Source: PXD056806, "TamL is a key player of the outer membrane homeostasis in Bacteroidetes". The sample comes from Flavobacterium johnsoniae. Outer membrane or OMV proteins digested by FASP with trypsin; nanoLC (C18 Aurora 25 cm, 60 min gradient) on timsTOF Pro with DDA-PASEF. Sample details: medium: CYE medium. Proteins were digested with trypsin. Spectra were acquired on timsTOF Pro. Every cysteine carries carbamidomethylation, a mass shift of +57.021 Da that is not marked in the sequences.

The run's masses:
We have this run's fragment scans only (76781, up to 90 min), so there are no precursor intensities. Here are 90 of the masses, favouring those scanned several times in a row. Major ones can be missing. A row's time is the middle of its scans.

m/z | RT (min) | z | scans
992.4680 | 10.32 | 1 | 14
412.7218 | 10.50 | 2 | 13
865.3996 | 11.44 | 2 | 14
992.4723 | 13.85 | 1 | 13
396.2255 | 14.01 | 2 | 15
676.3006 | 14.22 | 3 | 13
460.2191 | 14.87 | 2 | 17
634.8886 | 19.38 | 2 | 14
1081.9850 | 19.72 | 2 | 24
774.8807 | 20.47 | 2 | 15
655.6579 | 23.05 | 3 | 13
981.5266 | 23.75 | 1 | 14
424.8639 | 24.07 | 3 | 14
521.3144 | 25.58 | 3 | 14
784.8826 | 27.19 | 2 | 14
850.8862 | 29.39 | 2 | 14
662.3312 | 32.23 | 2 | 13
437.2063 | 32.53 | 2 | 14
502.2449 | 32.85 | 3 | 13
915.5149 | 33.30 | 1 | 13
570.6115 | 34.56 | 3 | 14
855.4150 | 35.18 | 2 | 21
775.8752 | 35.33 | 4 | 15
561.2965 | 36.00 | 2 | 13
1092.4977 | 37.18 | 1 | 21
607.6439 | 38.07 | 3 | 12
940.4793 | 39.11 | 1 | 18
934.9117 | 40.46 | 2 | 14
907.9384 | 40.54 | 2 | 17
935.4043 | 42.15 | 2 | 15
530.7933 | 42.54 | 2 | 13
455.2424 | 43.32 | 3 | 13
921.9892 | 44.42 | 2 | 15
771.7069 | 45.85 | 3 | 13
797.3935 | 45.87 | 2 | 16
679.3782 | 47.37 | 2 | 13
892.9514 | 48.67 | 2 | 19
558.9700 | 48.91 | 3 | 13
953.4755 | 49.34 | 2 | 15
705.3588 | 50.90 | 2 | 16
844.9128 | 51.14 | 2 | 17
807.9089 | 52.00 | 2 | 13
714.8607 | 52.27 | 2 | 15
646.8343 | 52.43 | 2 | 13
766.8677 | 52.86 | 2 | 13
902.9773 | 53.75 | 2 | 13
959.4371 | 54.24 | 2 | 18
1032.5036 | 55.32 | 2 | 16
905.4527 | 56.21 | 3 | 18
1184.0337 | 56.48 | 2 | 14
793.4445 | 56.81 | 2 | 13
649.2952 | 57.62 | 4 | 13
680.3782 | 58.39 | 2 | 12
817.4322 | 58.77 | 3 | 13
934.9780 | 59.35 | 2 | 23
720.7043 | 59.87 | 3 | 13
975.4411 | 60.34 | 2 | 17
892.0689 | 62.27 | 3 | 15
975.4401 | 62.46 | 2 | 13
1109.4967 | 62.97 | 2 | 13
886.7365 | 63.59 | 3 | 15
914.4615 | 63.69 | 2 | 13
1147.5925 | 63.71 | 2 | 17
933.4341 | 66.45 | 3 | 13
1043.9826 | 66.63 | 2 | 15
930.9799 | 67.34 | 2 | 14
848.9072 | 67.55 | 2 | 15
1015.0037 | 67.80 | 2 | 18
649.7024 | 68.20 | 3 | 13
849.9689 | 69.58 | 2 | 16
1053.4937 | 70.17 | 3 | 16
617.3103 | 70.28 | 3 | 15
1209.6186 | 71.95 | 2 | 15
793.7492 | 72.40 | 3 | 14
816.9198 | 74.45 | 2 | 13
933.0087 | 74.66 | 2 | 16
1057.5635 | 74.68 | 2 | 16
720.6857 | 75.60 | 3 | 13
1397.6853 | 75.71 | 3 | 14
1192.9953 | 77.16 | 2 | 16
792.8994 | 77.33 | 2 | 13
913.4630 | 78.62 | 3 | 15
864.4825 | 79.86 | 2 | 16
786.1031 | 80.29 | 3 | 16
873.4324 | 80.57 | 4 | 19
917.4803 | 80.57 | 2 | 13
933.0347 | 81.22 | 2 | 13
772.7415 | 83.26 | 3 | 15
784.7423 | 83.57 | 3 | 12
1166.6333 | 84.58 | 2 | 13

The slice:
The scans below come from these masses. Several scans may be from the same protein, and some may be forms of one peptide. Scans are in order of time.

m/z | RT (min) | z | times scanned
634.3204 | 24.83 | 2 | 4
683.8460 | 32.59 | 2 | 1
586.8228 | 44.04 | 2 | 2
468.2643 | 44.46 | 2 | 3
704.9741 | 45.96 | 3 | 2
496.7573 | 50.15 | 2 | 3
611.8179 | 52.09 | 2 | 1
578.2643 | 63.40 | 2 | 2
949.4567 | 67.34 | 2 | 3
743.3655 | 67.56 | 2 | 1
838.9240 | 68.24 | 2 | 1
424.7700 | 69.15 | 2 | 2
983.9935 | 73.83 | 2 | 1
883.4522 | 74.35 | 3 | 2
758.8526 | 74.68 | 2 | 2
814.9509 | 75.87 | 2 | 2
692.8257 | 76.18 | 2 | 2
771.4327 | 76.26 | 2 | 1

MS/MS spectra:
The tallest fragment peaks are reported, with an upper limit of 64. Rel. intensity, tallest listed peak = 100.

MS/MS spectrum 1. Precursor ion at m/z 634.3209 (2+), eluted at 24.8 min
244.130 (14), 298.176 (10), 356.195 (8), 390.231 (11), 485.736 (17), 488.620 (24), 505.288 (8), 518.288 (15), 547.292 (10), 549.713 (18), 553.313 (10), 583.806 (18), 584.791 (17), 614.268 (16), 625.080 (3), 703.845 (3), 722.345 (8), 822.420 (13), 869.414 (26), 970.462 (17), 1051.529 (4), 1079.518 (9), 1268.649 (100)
Fragment ions: 390.23 y3 +DKK, 722.35 y6 +SNM, 869.41 y7 +F, 970.46 y8 +T, 485.74 y8++, 583.81 y10++ +PV, 298.18 b3 +TPV, 1051.53 y9-H2O
Likeliest peptide: TPVTFSNMDKK
Assignment confidence: confident
Protein: TonB-dependent receptor (Fjoh_1588, A5FJJ6)

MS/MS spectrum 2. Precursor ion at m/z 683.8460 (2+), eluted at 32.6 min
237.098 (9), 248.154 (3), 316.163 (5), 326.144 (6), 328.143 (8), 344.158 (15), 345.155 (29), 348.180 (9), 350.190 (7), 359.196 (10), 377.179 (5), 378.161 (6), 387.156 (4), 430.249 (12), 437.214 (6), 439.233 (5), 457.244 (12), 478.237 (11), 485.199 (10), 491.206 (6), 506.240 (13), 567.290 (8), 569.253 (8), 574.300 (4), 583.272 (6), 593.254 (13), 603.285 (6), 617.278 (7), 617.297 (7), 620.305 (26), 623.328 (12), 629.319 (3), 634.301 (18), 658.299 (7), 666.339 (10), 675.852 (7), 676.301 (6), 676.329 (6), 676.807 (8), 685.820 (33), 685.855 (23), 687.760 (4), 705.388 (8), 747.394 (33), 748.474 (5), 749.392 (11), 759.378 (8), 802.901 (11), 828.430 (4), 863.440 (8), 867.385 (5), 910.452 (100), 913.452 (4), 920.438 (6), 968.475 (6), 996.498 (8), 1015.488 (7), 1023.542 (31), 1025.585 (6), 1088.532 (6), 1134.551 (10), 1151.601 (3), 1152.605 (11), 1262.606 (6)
Fragment ions: 506.24 y4, 634.30 y5 +Q, 747.39 y6 +L, 910.45 y7 +Y, 1023.54 y8 +I, 1151.60 y9 +Q, 344.16 b3 +NTQ, 457.24 b4 +I, 620.31 b5 +Y, 359.20 y3-H2O, 617.28 y5-NH3, 1134.55 y9-NH3, 567.29 y9-H2O++, 326.14 b3-H2O, 439.23 b4-H2O, 603.29 b5-NH3, 316.16 a3
Likeliest peptide: NTQIYLQEETK
Assignment confidence: confident
Protein: methylmalonyl-CoA mutase (Fjoh_0014, A5FP21)

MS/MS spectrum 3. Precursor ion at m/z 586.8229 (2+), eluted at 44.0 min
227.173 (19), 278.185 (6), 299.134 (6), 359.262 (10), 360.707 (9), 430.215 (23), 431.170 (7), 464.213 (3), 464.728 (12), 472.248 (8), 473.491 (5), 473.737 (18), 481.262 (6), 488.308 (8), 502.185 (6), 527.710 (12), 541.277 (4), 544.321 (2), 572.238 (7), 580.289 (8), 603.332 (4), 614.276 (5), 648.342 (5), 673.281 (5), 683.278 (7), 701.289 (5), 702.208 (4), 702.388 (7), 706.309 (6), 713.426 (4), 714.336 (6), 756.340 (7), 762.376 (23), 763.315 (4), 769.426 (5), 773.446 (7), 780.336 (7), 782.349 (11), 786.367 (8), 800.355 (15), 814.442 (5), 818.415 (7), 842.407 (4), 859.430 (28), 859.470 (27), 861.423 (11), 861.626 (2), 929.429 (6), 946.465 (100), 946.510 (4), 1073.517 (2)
Fragment ions: 359.26 y3 +IVK, 488.31 y4 +E, 648.34 y5 +C, 762.38 y6 +N, 859.43 y7 +P, 430.22 y7++, 946.47 y8 +S, 473.74 y8++, 227.17 b2 +LL, 842.41 y7-NH3, 929.43 y8-NH3, 464.73 y8-H2O++, 299.13 int(SPN)
Likeliest peptide: LLSPNCEIVK
Assignment confidence: confident
Protein: Nucleotidyl transferase (Fjoh_0349, A5FN27)

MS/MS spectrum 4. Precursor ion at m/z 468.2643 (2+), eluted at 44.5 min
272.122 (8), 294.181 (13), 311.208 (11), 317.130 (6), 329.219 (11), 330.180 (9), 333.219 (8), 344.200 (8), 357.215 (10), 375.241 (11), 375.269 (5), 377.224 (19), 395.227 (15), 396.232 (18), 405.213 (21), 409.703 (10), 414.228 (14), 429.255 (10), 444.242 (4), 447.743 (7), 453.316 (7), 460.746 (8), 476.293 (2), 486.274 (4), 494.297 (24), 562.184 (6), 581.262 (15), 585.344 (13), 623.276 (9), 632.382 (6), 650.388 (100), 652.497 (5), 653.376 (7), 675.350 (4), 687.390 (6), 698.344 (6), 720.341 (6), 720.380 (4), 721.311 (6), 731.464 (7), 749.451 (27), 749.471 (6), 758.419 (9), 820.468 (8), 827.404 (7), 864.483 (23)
Fragment ions: 294.18 y2 +FK, 395.23 y3 +T, 494.30 y4 +V, 650.39 y6 +GV, 749.45 y7 +V, 864.48 y8 +D, 632.38 y6-H2O, 272.12 int(DVG), 357.22 int(GVVT)
Likeliest peptide: ADVGVVTFK
Assignment confidence: confident
Protein: Nucleotidyl transferase (Fjoh_0349, A5FN27)

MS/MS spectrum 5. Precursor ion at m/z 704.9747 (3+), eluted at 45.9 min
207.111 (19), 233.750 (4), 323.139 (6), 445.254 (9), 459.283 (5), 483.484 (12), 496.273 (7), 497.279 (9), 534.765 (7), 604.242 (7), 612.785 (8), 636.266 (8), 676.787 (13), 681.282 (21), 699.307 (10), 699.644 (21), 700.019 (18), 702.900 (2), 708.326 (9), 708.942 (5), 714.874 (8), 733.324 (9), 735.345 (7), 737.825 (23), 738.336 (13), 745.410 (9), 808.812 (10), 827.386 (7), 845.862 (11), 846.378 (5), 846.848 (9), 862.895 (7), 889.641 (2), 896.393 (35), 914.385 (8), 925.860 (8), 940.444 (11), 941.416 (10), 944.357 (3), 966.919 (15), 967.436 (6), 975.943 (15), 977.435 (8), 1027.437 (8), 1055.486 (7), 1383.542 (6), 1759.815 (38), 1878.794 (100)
Fragment ions: 496.27 y4, 681.28 y11++, 737.83 y12++ +L, 845.86 y14++ +SE, 896.39 y15++ +T, 1878.79 y16 +S, 207.11 a2
Likeliest peptide: YASTSELGDHYYDDYSVK
Assignment confidence: fairly confident
Protein: TonB-dependent receptor (Fjoh_1588, A5FJJ6)

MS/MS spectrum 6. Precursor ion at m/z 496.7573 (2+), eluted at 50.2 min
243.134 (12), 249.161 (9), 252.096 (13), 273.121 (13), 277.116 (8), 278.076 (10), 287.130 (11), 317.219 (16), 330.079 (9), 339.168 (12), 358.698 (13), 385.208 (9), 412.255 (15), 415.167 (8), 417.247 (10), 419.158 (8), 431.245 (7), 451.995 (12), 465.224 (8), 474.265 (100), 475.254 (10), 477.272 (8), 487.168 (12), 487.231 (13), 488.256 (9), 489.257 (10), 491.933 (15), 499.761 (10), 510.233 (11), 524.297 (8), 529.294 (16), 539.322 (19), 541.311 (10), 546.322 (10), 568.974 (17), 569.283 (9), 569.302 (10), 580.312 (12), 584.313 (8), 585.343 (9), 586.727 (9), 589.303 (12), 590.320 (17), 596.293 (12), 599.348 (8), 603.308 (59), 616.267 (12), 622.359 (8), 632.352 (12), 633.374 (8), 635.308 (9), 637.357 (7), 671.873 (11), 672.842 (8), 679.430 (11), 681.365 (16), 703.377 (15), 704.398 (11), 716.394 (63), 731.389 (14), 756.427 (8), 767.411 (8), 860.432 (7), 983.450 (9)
Fragment ions: 417.25 y3 +IER, 474.27 y4 +G, 603.31 y5 +E, 716.39 y6 +L, 358.70 y6++, 277.12 b2 +EF, 287.13 y2-NH3
Likeliest peptide: EFLEGIER
Assignment confidence: fairly confident
Protein: DNA mismatch repair protein MutS (mutS, A5FJ63)

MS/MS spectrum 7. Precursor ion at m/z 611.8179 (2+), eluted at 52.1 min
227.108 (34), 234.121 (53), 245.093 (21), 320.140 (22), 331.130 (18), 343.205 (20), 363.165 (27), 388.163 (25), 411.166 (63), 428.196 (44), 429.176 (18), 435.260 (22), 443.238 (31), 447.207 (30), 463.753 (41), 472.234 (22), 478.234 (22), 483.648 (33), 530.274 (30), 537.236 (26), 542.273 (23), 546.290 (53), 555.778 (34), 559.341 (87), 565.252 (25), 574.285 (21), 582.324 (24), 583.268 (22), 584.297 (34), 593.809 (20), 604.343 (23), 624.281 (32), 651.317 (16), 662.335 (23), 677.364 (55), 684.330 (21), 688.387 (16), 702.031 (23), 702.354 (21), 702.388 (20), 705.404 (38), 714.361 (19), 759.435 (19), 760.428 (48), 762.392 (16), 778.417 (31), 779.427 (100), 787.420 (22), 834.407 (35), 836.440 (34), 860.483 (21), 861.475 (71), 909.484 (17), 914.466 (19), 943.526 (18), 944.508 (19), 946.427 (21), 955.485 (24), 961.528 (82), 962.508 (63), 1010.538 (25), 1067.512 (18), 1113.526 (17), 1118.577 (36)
Fragment ions: 559.34 y5, 688.39 y6 +E, 759.44 y7 +A, 860.48 y8 +T, 961.53 y9 +T, 363.17 b3 +NFT, 834.41 b8, 943.53 y9-H2O, 944.51 y9-NH3, 546.29 y10-NH3++, 245.09 b2-NH3, 946.43 b9-NH3, 234.12 a2
Likeliest peptide: NFTTAEGIELK
Assignment confidence: confident
Protein: methylmalonyl-CoA mutase (Fjoh_0014, A5FP21)

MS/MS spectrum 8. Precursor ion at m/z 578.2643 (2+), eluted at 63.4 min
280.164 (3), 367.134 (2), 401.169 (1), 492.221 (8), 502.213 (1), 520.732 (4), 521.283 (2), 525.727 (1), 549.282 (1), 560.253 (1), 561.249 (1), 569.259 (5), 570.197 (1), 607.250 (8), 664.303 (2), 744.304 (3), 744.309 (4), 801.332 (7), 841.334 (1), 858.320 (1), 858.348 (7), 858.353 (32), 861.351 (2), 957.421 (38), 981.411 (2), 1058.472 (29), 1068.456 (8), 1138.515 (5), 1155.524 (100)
Fragment ions: 858.35 y7, 957.42 y8 +V, 841.33 y7-NH3, 280.16 b3-H2O, 569.26 p-H2O++
Likeliest peptide: TPVTFSNM(ox)DK
Assignment confidence: tentative
Protein: TonB-dependent receptor (Fjoh_1588, A5FJJ6), if the peptide is right

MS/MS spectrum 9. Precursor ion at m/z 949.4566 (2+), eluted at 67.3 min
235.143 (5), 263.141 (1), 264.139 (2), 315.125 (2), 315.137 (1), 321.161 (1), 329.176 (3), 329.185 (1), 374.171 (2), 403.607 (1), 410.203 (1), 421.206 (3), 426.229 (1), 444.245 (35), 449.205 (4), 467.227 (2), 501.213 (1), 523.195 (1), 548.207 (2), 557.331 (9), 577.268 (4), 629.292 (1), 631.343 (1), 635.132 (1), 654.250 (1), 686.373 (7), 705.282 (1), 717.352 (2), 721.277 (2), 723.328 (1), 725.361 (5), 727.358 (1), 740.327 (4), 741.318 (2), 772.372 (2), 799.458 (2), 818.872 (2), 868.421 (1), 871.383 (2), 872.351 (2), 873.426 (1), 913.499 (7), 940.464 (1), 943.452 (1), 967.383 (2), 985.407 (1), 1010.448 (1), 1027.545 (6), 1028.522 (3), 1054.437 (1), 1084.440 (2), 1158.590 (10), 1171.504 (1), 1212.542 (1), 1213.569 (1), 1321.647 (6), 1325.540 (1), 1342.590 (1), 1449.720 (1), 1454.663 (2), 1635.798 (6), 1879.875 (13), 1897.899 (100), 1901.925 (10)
Fragment ions: 444.25 y4, 557.33 y5 +L, 686.37 y6 +E, 799.46 y7 +I, 913.50 y8 +N, 1027.55 y9 +N, 1158.59 y10 +M, 1321.65 y11 +Y, 1449.72 y12 +Q, 725.36 y12++, 1635.80 y14 +GE, 263.14 b2 +YV, 449.21 b4 +GE, 577.27 b5 +Q, 740.33 b6 +Y, 871.38 b7 +M, 985.41 b8 +N, 1212.54 b10 +NI, 1454.66 b12 +EL, 329.19 y3-H2O, 426.23 y4-H2O, 967.38 b8-H2O, 235.14 a2, 421.21 a4, 940.46 p-H2O++, 1897.90 p, 523.20 int(YMNN)
Likeliest peptide: YVGEQYMNNIELPEAK
Assignment confidence: confident
Protein: TonB-dependent receptor (Fjoh_1588, A5FJJ6)

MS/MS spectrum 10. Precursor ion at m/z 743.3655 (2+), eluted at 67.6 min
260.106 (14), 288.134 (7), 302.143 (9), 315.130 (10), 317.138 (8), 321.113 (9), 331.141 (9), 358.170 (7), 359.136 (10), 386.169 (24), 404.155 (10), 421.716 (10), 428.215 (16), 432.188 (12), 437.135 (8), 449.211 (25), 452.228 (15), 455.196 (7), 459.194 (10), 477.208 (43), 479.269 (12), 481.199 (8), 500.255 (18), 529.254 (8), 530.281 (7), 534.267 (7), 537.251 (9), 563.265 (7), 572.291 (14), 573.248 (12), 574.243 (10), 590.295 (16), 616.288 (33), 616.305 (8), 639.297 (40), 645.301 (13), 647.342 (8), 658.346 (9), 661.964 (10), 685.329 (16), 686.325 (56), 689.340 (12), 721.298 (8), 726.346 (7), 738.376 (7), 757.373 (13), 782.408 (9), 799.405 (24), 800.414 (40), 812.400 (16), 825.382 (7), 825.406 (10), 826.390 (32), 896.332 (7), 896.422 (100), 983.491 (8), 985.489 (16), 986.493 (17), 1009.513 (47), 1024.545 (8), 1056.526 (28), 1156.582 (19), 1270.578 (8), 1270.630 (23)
Fragment ions: 479.27 y4, 639.30 y5 +C, 825.38 y7 +SV, 896.42 y8 +A, 1009.51 y9 +L, 1156.58 y10 +F, 1270.63 y11 +N, 477.21 b4, 590.30 b5 +L, 459.19 b4-H2O, 572.29 b5-H2O, 302.14 a3, 449.21 a4
Likeliest peptide: TNNFLASVCFANK
Assignment confidence: confident
Protein: DNA mismatch repair protein MutS (mutS, A5FJ63)
Likely co-fragmented peptide: IGEQAWIAYYNR (2+), giving 428.22 b4, 452.23 y3, 685.33 b6, 686.33 y5, 799.41 y6, 985.49 y7, 1056.53 y8

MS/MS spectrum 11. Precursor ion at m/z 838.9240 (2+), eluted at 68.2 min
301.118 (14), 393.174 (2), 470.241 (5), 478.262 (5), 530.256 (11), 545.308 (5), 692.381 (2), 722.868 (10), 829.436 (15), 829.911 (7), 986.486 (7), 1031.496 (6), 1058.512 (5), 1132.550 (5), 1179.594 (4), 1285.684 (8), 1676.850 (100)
Fragment ions: 545.31 y5, 692.38 y6 +F, 829.44 y7 +H, 1058.51 y9 +ND, 393.17 b4, 1132.55 b10, 1676.85 p
Likeliest peptide: FSTGLLNDHFELAGR
Assignment confidence: fairly confident
Protein: TonB-dependent receptor (Fjoh_1588, A5FJJ6)

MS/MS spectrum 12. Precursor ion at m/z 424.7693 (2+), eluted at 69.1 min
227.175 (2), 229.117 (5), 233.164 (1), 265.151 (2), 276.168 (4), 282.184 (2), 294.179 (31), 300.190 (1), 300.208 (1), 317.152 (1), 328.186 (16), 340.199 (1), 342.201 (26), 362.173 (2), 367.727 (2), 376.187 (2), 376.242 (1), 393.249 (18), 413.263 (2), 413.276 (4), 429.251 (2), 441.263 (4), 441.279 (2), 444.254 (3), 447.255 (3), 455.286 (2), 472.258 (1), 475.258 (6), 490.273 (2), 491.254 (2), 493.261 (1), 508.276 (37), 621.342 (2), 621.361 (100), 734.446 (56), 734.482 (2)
Fragment ions: none
Likeliest peptide: no reliable match
Part of the spectrum fits: IIIDVFK (2+), giving 227.18 b2, 294.18 y2, 393.25 y3, 455.29 b4, 508.28 y4, 621.36 y5, 734.45 y6

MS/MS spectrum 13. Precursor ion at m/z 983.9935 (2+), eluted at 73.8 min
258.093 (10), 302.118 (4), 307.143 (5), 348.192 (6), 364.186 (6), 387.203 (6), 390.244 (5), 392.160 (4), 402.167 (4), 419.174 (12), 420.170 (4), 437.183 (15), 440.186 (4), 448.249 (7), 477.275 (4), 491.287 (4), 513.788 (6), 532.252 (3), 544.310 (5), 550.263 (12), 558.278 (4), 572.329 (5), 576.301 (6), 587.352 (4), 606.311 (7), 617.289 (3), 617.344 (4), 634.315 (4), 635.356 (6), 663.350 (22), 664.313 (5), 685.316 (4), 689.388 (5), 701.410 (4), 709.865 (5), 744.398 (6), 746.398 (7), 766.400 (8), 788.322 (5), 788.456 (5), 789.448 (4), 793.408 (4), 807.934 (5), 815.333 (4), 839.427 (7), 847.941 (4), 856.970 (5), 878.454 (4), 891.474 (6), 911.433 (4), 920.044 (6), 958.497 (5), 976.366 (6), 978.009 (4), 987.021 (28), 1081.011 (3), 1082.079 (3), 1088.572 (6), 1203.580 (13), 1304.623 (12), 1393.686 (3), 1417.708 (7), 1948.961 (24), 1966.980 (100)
Fragment ions: 448.25 y4, 576.30 y5 +Q, 689.39 y6 +I, 788.46 y7 +V, 1088.57 y10 +GEN, 1203.58 y11 +D, 1304.62 y12 +T, 1417.71 y13 +L, 437.18 b3 +WSY, 550.26 b4 +I, 663.35 b5 +L, 558.28 y5-H2O, 419.17 b3-H2O, 532.25 b4-H2O, 746.40 b6-H2O, 635.36 a5, 1966.98 p, 364.19 int(SYI), 477.28 int(SYIL), 491.29 int(YILT)
Likeliest peptide: WSYILTDGENVIQTAEK
Assignment confidence: confident
Protein: Nucleotidyl transferase (Fjoh_0349, A5FN27)

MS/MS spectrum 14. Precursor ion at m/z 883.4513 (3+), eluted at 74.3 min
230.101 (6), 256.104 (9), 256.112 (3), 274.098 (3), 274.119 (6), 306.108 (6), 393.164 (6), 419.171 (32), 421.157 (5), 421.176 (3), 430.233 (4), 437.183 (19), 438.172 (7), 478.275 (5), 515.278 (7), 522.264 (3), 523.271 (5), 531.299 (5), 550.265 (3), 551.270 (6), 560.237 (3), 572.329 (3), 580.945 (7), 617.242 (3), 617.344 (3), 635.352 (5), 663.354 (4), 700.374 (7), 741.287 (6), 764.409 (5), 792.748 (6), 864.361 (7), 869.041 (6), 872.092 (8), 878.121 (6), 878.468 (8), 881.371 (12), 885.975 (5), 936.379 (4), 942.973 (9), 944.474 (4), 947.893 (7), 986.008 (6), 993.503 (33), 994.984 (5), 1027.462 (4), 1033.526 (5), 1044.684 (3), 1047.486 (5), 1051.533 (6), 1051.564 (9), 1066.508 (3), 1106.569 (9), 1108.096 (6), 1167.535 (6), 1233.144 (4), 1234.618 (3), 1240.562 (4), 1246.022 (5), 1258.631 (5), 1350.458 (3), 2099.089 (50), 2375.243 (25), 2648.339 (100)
Compared with scan 13, this peptide measures about 681.36 Da heavier. Shared peaks include scan 13's b3, b4 and b5. Moved by the same mass: scan 13's y13 to 2099.09 (y19 here).
Fragment ions: 700.37 y6, 942.97 y17++, 993.50 y18++ +T, 2099.09 y19 +L, 1106.57 y20++ +I, 2375.24 y21 +Y, 274.12 b2 +WS, 437.18 b3 +Y, 550.27 b4 +I, 663.35 b5 +L, 764.41 b6 +T, 256.10 b2-H2O, 419.17 b3-H2O, 1047.49 b9-H2O, 2648.34 p, 430.23 int(TAEK)
Likeliest peptide: WSYILTDGENVIQTAEKNPISNR
Assignment confidence: fairly confident
Protein: Nucleotidyl transferase (Fjoh_0349, A5FN27)

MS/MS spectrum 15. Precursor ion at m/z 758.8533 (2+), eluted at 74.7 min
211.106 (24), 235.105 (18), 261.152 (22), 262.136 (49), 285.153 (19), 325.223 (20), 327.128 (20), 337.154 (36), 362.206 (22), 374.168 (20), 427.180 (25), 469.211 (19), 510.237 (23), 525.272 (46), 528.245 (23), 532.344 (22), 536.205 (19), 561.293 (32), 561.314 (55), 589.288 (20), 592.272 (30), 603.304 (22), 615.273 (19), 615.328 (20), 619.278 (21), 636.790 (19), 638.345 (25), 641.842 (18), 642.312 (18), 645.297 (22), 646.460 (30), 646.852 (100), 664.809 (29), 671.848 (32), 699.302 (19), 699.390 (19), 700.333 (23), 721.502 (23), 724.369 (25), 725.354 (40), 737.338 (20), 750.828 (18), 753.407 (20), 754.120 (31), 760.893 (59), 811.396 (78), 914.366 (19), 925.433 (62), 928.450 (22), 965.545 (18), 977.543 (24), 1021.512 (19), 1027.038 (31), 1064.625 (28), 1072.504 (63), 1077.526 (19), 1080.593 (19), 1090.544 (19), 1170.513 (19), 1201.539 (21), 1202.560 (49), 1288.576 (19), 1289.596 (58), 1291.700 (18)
Fragment ions: 262.14 y2 +DK, 561.29 y4 +WL, 724.37 y5 +Y, 811.40 y6 +S, 925.43 y7 +N, 1072.50 y8 +F, 1201.54 y9 +E, 1288.58 y10 +S, 592.27 b5, 528.25 y8-NH3++, 211.11 b2-H2O, 427.18 b4-H2O
Likeliest peptide: DLSEFNSYWLDK
Assignment confidence: confident
Protein: Nucleotidyl transferase (Fjoh_0349, A5FN27)

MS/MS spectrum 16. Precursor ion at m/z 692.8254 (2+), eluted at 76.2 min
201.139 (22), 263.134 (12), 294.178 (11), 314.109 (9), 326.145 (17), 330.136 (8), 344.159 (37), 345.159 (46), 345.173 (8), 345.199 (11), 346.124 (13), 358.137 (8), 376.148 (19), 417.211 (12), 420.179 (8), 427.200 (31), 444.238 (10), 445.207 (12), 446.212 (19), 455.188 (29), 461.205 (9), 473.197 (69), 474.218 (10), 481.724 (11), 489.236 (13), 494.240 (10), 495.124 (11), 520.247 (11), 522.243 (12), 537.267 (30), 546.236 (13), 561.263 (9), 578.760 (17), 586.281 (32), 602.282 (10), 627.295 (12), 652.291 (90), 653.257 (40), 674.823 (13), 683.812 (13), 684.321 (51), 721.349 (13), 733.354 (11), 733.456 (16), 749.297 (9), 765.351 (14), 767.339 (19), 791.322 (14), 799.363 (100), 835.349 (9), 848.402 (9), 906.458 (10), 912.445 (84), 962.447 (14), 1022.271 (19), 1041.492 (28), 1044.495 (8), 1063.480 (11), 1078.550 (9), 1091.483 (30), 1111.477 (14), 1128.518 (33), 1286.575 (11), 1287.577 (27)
Fragment ions: none
Likeliest peptide: no confident match

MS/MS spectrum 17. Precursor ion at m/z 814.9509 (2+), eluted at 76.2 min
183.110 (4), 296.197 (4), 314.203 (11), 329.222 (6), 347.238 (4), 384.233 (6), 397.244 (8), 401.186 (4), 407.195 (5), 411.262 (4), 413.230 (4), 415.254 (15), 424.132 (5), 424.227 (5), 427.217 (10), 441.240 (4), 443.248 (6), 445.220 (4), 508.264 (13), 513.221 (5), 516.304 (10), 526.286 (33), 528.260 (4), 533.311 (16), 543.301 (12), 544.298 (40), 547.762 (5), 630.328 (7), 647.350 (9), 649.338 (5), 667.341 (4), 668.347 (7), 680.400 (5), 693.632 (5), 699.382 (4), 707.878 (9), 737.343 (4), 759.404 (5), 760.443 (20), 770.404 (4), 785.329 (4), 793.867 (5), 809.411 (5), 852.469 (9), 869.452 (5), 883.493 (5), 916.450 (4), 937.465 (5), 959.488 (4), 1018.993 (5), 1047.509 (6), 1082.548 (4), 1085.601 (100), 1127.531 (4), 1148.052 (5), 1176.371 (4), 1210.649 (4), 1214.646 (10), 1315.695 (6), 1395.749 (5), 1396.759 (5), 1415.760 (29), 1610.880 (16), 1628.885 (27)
Fragment ions: 533.31 y4, 647.35 y5 +N, 760.44 y6 +I, 1085.60 y9 +PEV, 543.30 y9++, 1214.65 y10 +E, 1315.70 y11 +T, 707.88 y12++ +V, 314.20 b3 +TLV, 415.25 b4 +T, 544.30 b5 +E, 770.40 b7 +PE, 869.45 b8 +V, 1395.75 b12, 329.22 y3-H2O, 630.33 y5-NH3, 649.34 y11-H2O++, 1396.76 y12-H2O, 699.38 y12-NH3++, 296.20 b3-H2O, 397.24 b4-H2O, 526.29 b5-H2O, 516.30 a5, 1628.89 p, 427.22 int(VTEP), 443.25 int(LVTE)
Likeliest peptide: TLVTEPEVINWIKS
Assignment confidence: confident
Protein: Glutathione peroxidase (BKM63_18440, A0A1J7C583)

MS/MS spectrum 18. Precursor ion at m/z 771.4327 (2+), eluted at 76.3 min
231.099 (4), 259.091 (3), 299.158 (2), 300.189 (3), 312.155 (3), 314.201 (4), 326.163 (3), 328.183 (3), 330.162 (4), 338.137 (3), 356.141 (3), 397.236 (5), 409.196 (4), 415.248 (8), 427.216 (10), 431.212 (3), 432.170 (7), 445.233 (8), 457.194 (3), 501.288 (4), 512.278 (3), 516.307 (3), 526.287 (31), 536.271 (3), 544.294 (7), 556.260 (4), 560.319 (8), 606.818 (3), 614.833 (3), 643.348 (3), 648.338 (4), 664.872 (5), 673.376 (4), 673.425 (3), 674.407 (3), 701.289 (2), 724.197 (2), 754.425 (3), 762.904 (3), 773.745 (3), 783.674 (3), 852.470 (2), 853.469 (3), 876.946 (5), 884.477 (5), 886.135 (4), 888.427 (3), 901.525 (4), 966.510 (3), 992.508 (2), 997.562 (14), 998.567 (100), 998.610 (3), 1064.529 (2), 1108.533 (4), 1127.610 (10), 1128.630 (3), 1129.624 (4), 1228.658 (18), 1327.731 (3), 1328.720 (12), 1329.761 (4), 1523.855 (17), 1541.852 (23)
Compared with scan 17, this peptide measures about 87.04 Da lighter. Shared peaks include that scan's b5. Moved by the same mass: scan 17's y5 to 560.32 (y4 here), y9 to 998.57 (y8 here), y10 to 1127.61 (y9 here), y11 to 1228.66 (y10 here).
Fragment ions: 560.32 y4, 901.53 y7 +EVI, 998.57 y8 +P, 1127.61 y9 +E, 1228.66 y10 +T, 614.83 y10++, 1327.73 y11 +V, 544.29 b5, 526.29 b5-H2O, 516.31 a5, 1541.85 p, 231.10 int(TE), 427.22 int(VTEP), 457.19 int(TEPE)
Likeliest peptide: TLVTEPEVINWIK
Assignment confidence: confident
Protein: Glutathione peroxidase (BKM63_18440, A0A1J7C583)

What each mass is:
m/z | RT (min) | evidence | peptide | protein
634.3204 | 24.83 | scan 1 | TPVTFSNMDKK | TonB-dependent receptor (A5FJJ6)
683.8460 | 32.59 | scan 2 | NTQIYLQEETK | methylmalonyl-CoA mutase (A5FP21)
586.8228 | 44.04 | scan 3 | LLSPNCEIVK | Nucleotidyl transferase (A5FN27)
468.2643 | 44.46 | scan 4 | ADVGVVTFK | Nucleotidyl transferase (A5FN27)
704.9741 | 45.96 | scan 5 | YASTSELGDHYYDDYSVK | TonB-dependent receptor (A5FJJ6)
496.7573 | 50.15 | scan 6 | EFLEGIER | mutS
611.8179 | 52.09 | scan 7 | NFTTAEGIELK | methylmalonyl-CoA mutase (A5FP21)
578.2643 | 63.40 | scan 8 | TPVTFSNM(ox)DK (uncertain) | TonB-dependent receptor (A5FJJ6), if the peptide is right
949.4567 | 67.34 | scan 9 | YVGEQYMNNIELPEAK | TonB-dependent receptor (A5FJJ6)
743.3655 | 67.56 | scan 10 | TNNFLASVCFANK | mutS
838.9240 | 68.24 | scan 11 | FSTGLLNDHFELAGR | TonB-dependent receptor (A5FJJ6)
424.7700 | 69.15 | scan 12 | unassigned | -
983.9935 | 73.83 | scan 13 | WSYILTDGENVIQTAEK | Nucleotidyl transferase (A5FN27)
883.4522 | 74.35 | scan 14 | WSYILTDGENVIQTAEKNPISNR | Nucleotidyl transferase (A5FN27)
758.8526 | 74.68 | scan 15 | DLSEFNSYWLDK | Nucleotidyl transferase (A5FN27)
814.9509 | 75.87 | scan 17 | TLVTEPEVINWIKS | Glutathione peroxidase (A0A1J7C583)
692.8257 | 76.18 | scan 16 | unassigned | -
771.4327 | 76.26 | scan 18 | TLVTEPEVINWIK | Glutathione peroxidase (A0A1J7C583)

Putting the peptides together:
- Scans 1, 5, 9 and 11: 4 peptides of TonB-dependent receptor (Fjoh_1588, A5FJJ6). These scans cover residues 63-73, 202-216, 406-423 and 634-649 of its 716 residues. Scan 8 may belong here too.
- Scans 2 and 7: 2 peptides of methylmalonyl-CoA mutase (Fjoh_0014, A5FP21). These scans cover residues 29-39 and 377-387 of its 711 residues.
- Scans 3, 4, 13, 14 and 15: 5 peptides of Nucleotidyl transferase (Fjoh_0349, A5FN27). These scans cover residues 71-80, 117-128, 130-138 and 144-166 of its 240 residues.
- Scans 6 and 10: 2 peptides of DNA mismatch repair protein MutS (mutS, A5FJ63). These scans cover residues 129-141 and 448-455 of its 868 residues.
- Scans 17 and 18: 2 peptides of Glutathione peroxidase (BKM63_18440, A0A1J7C583). These scans cover residues 182-195 of its 195 residues.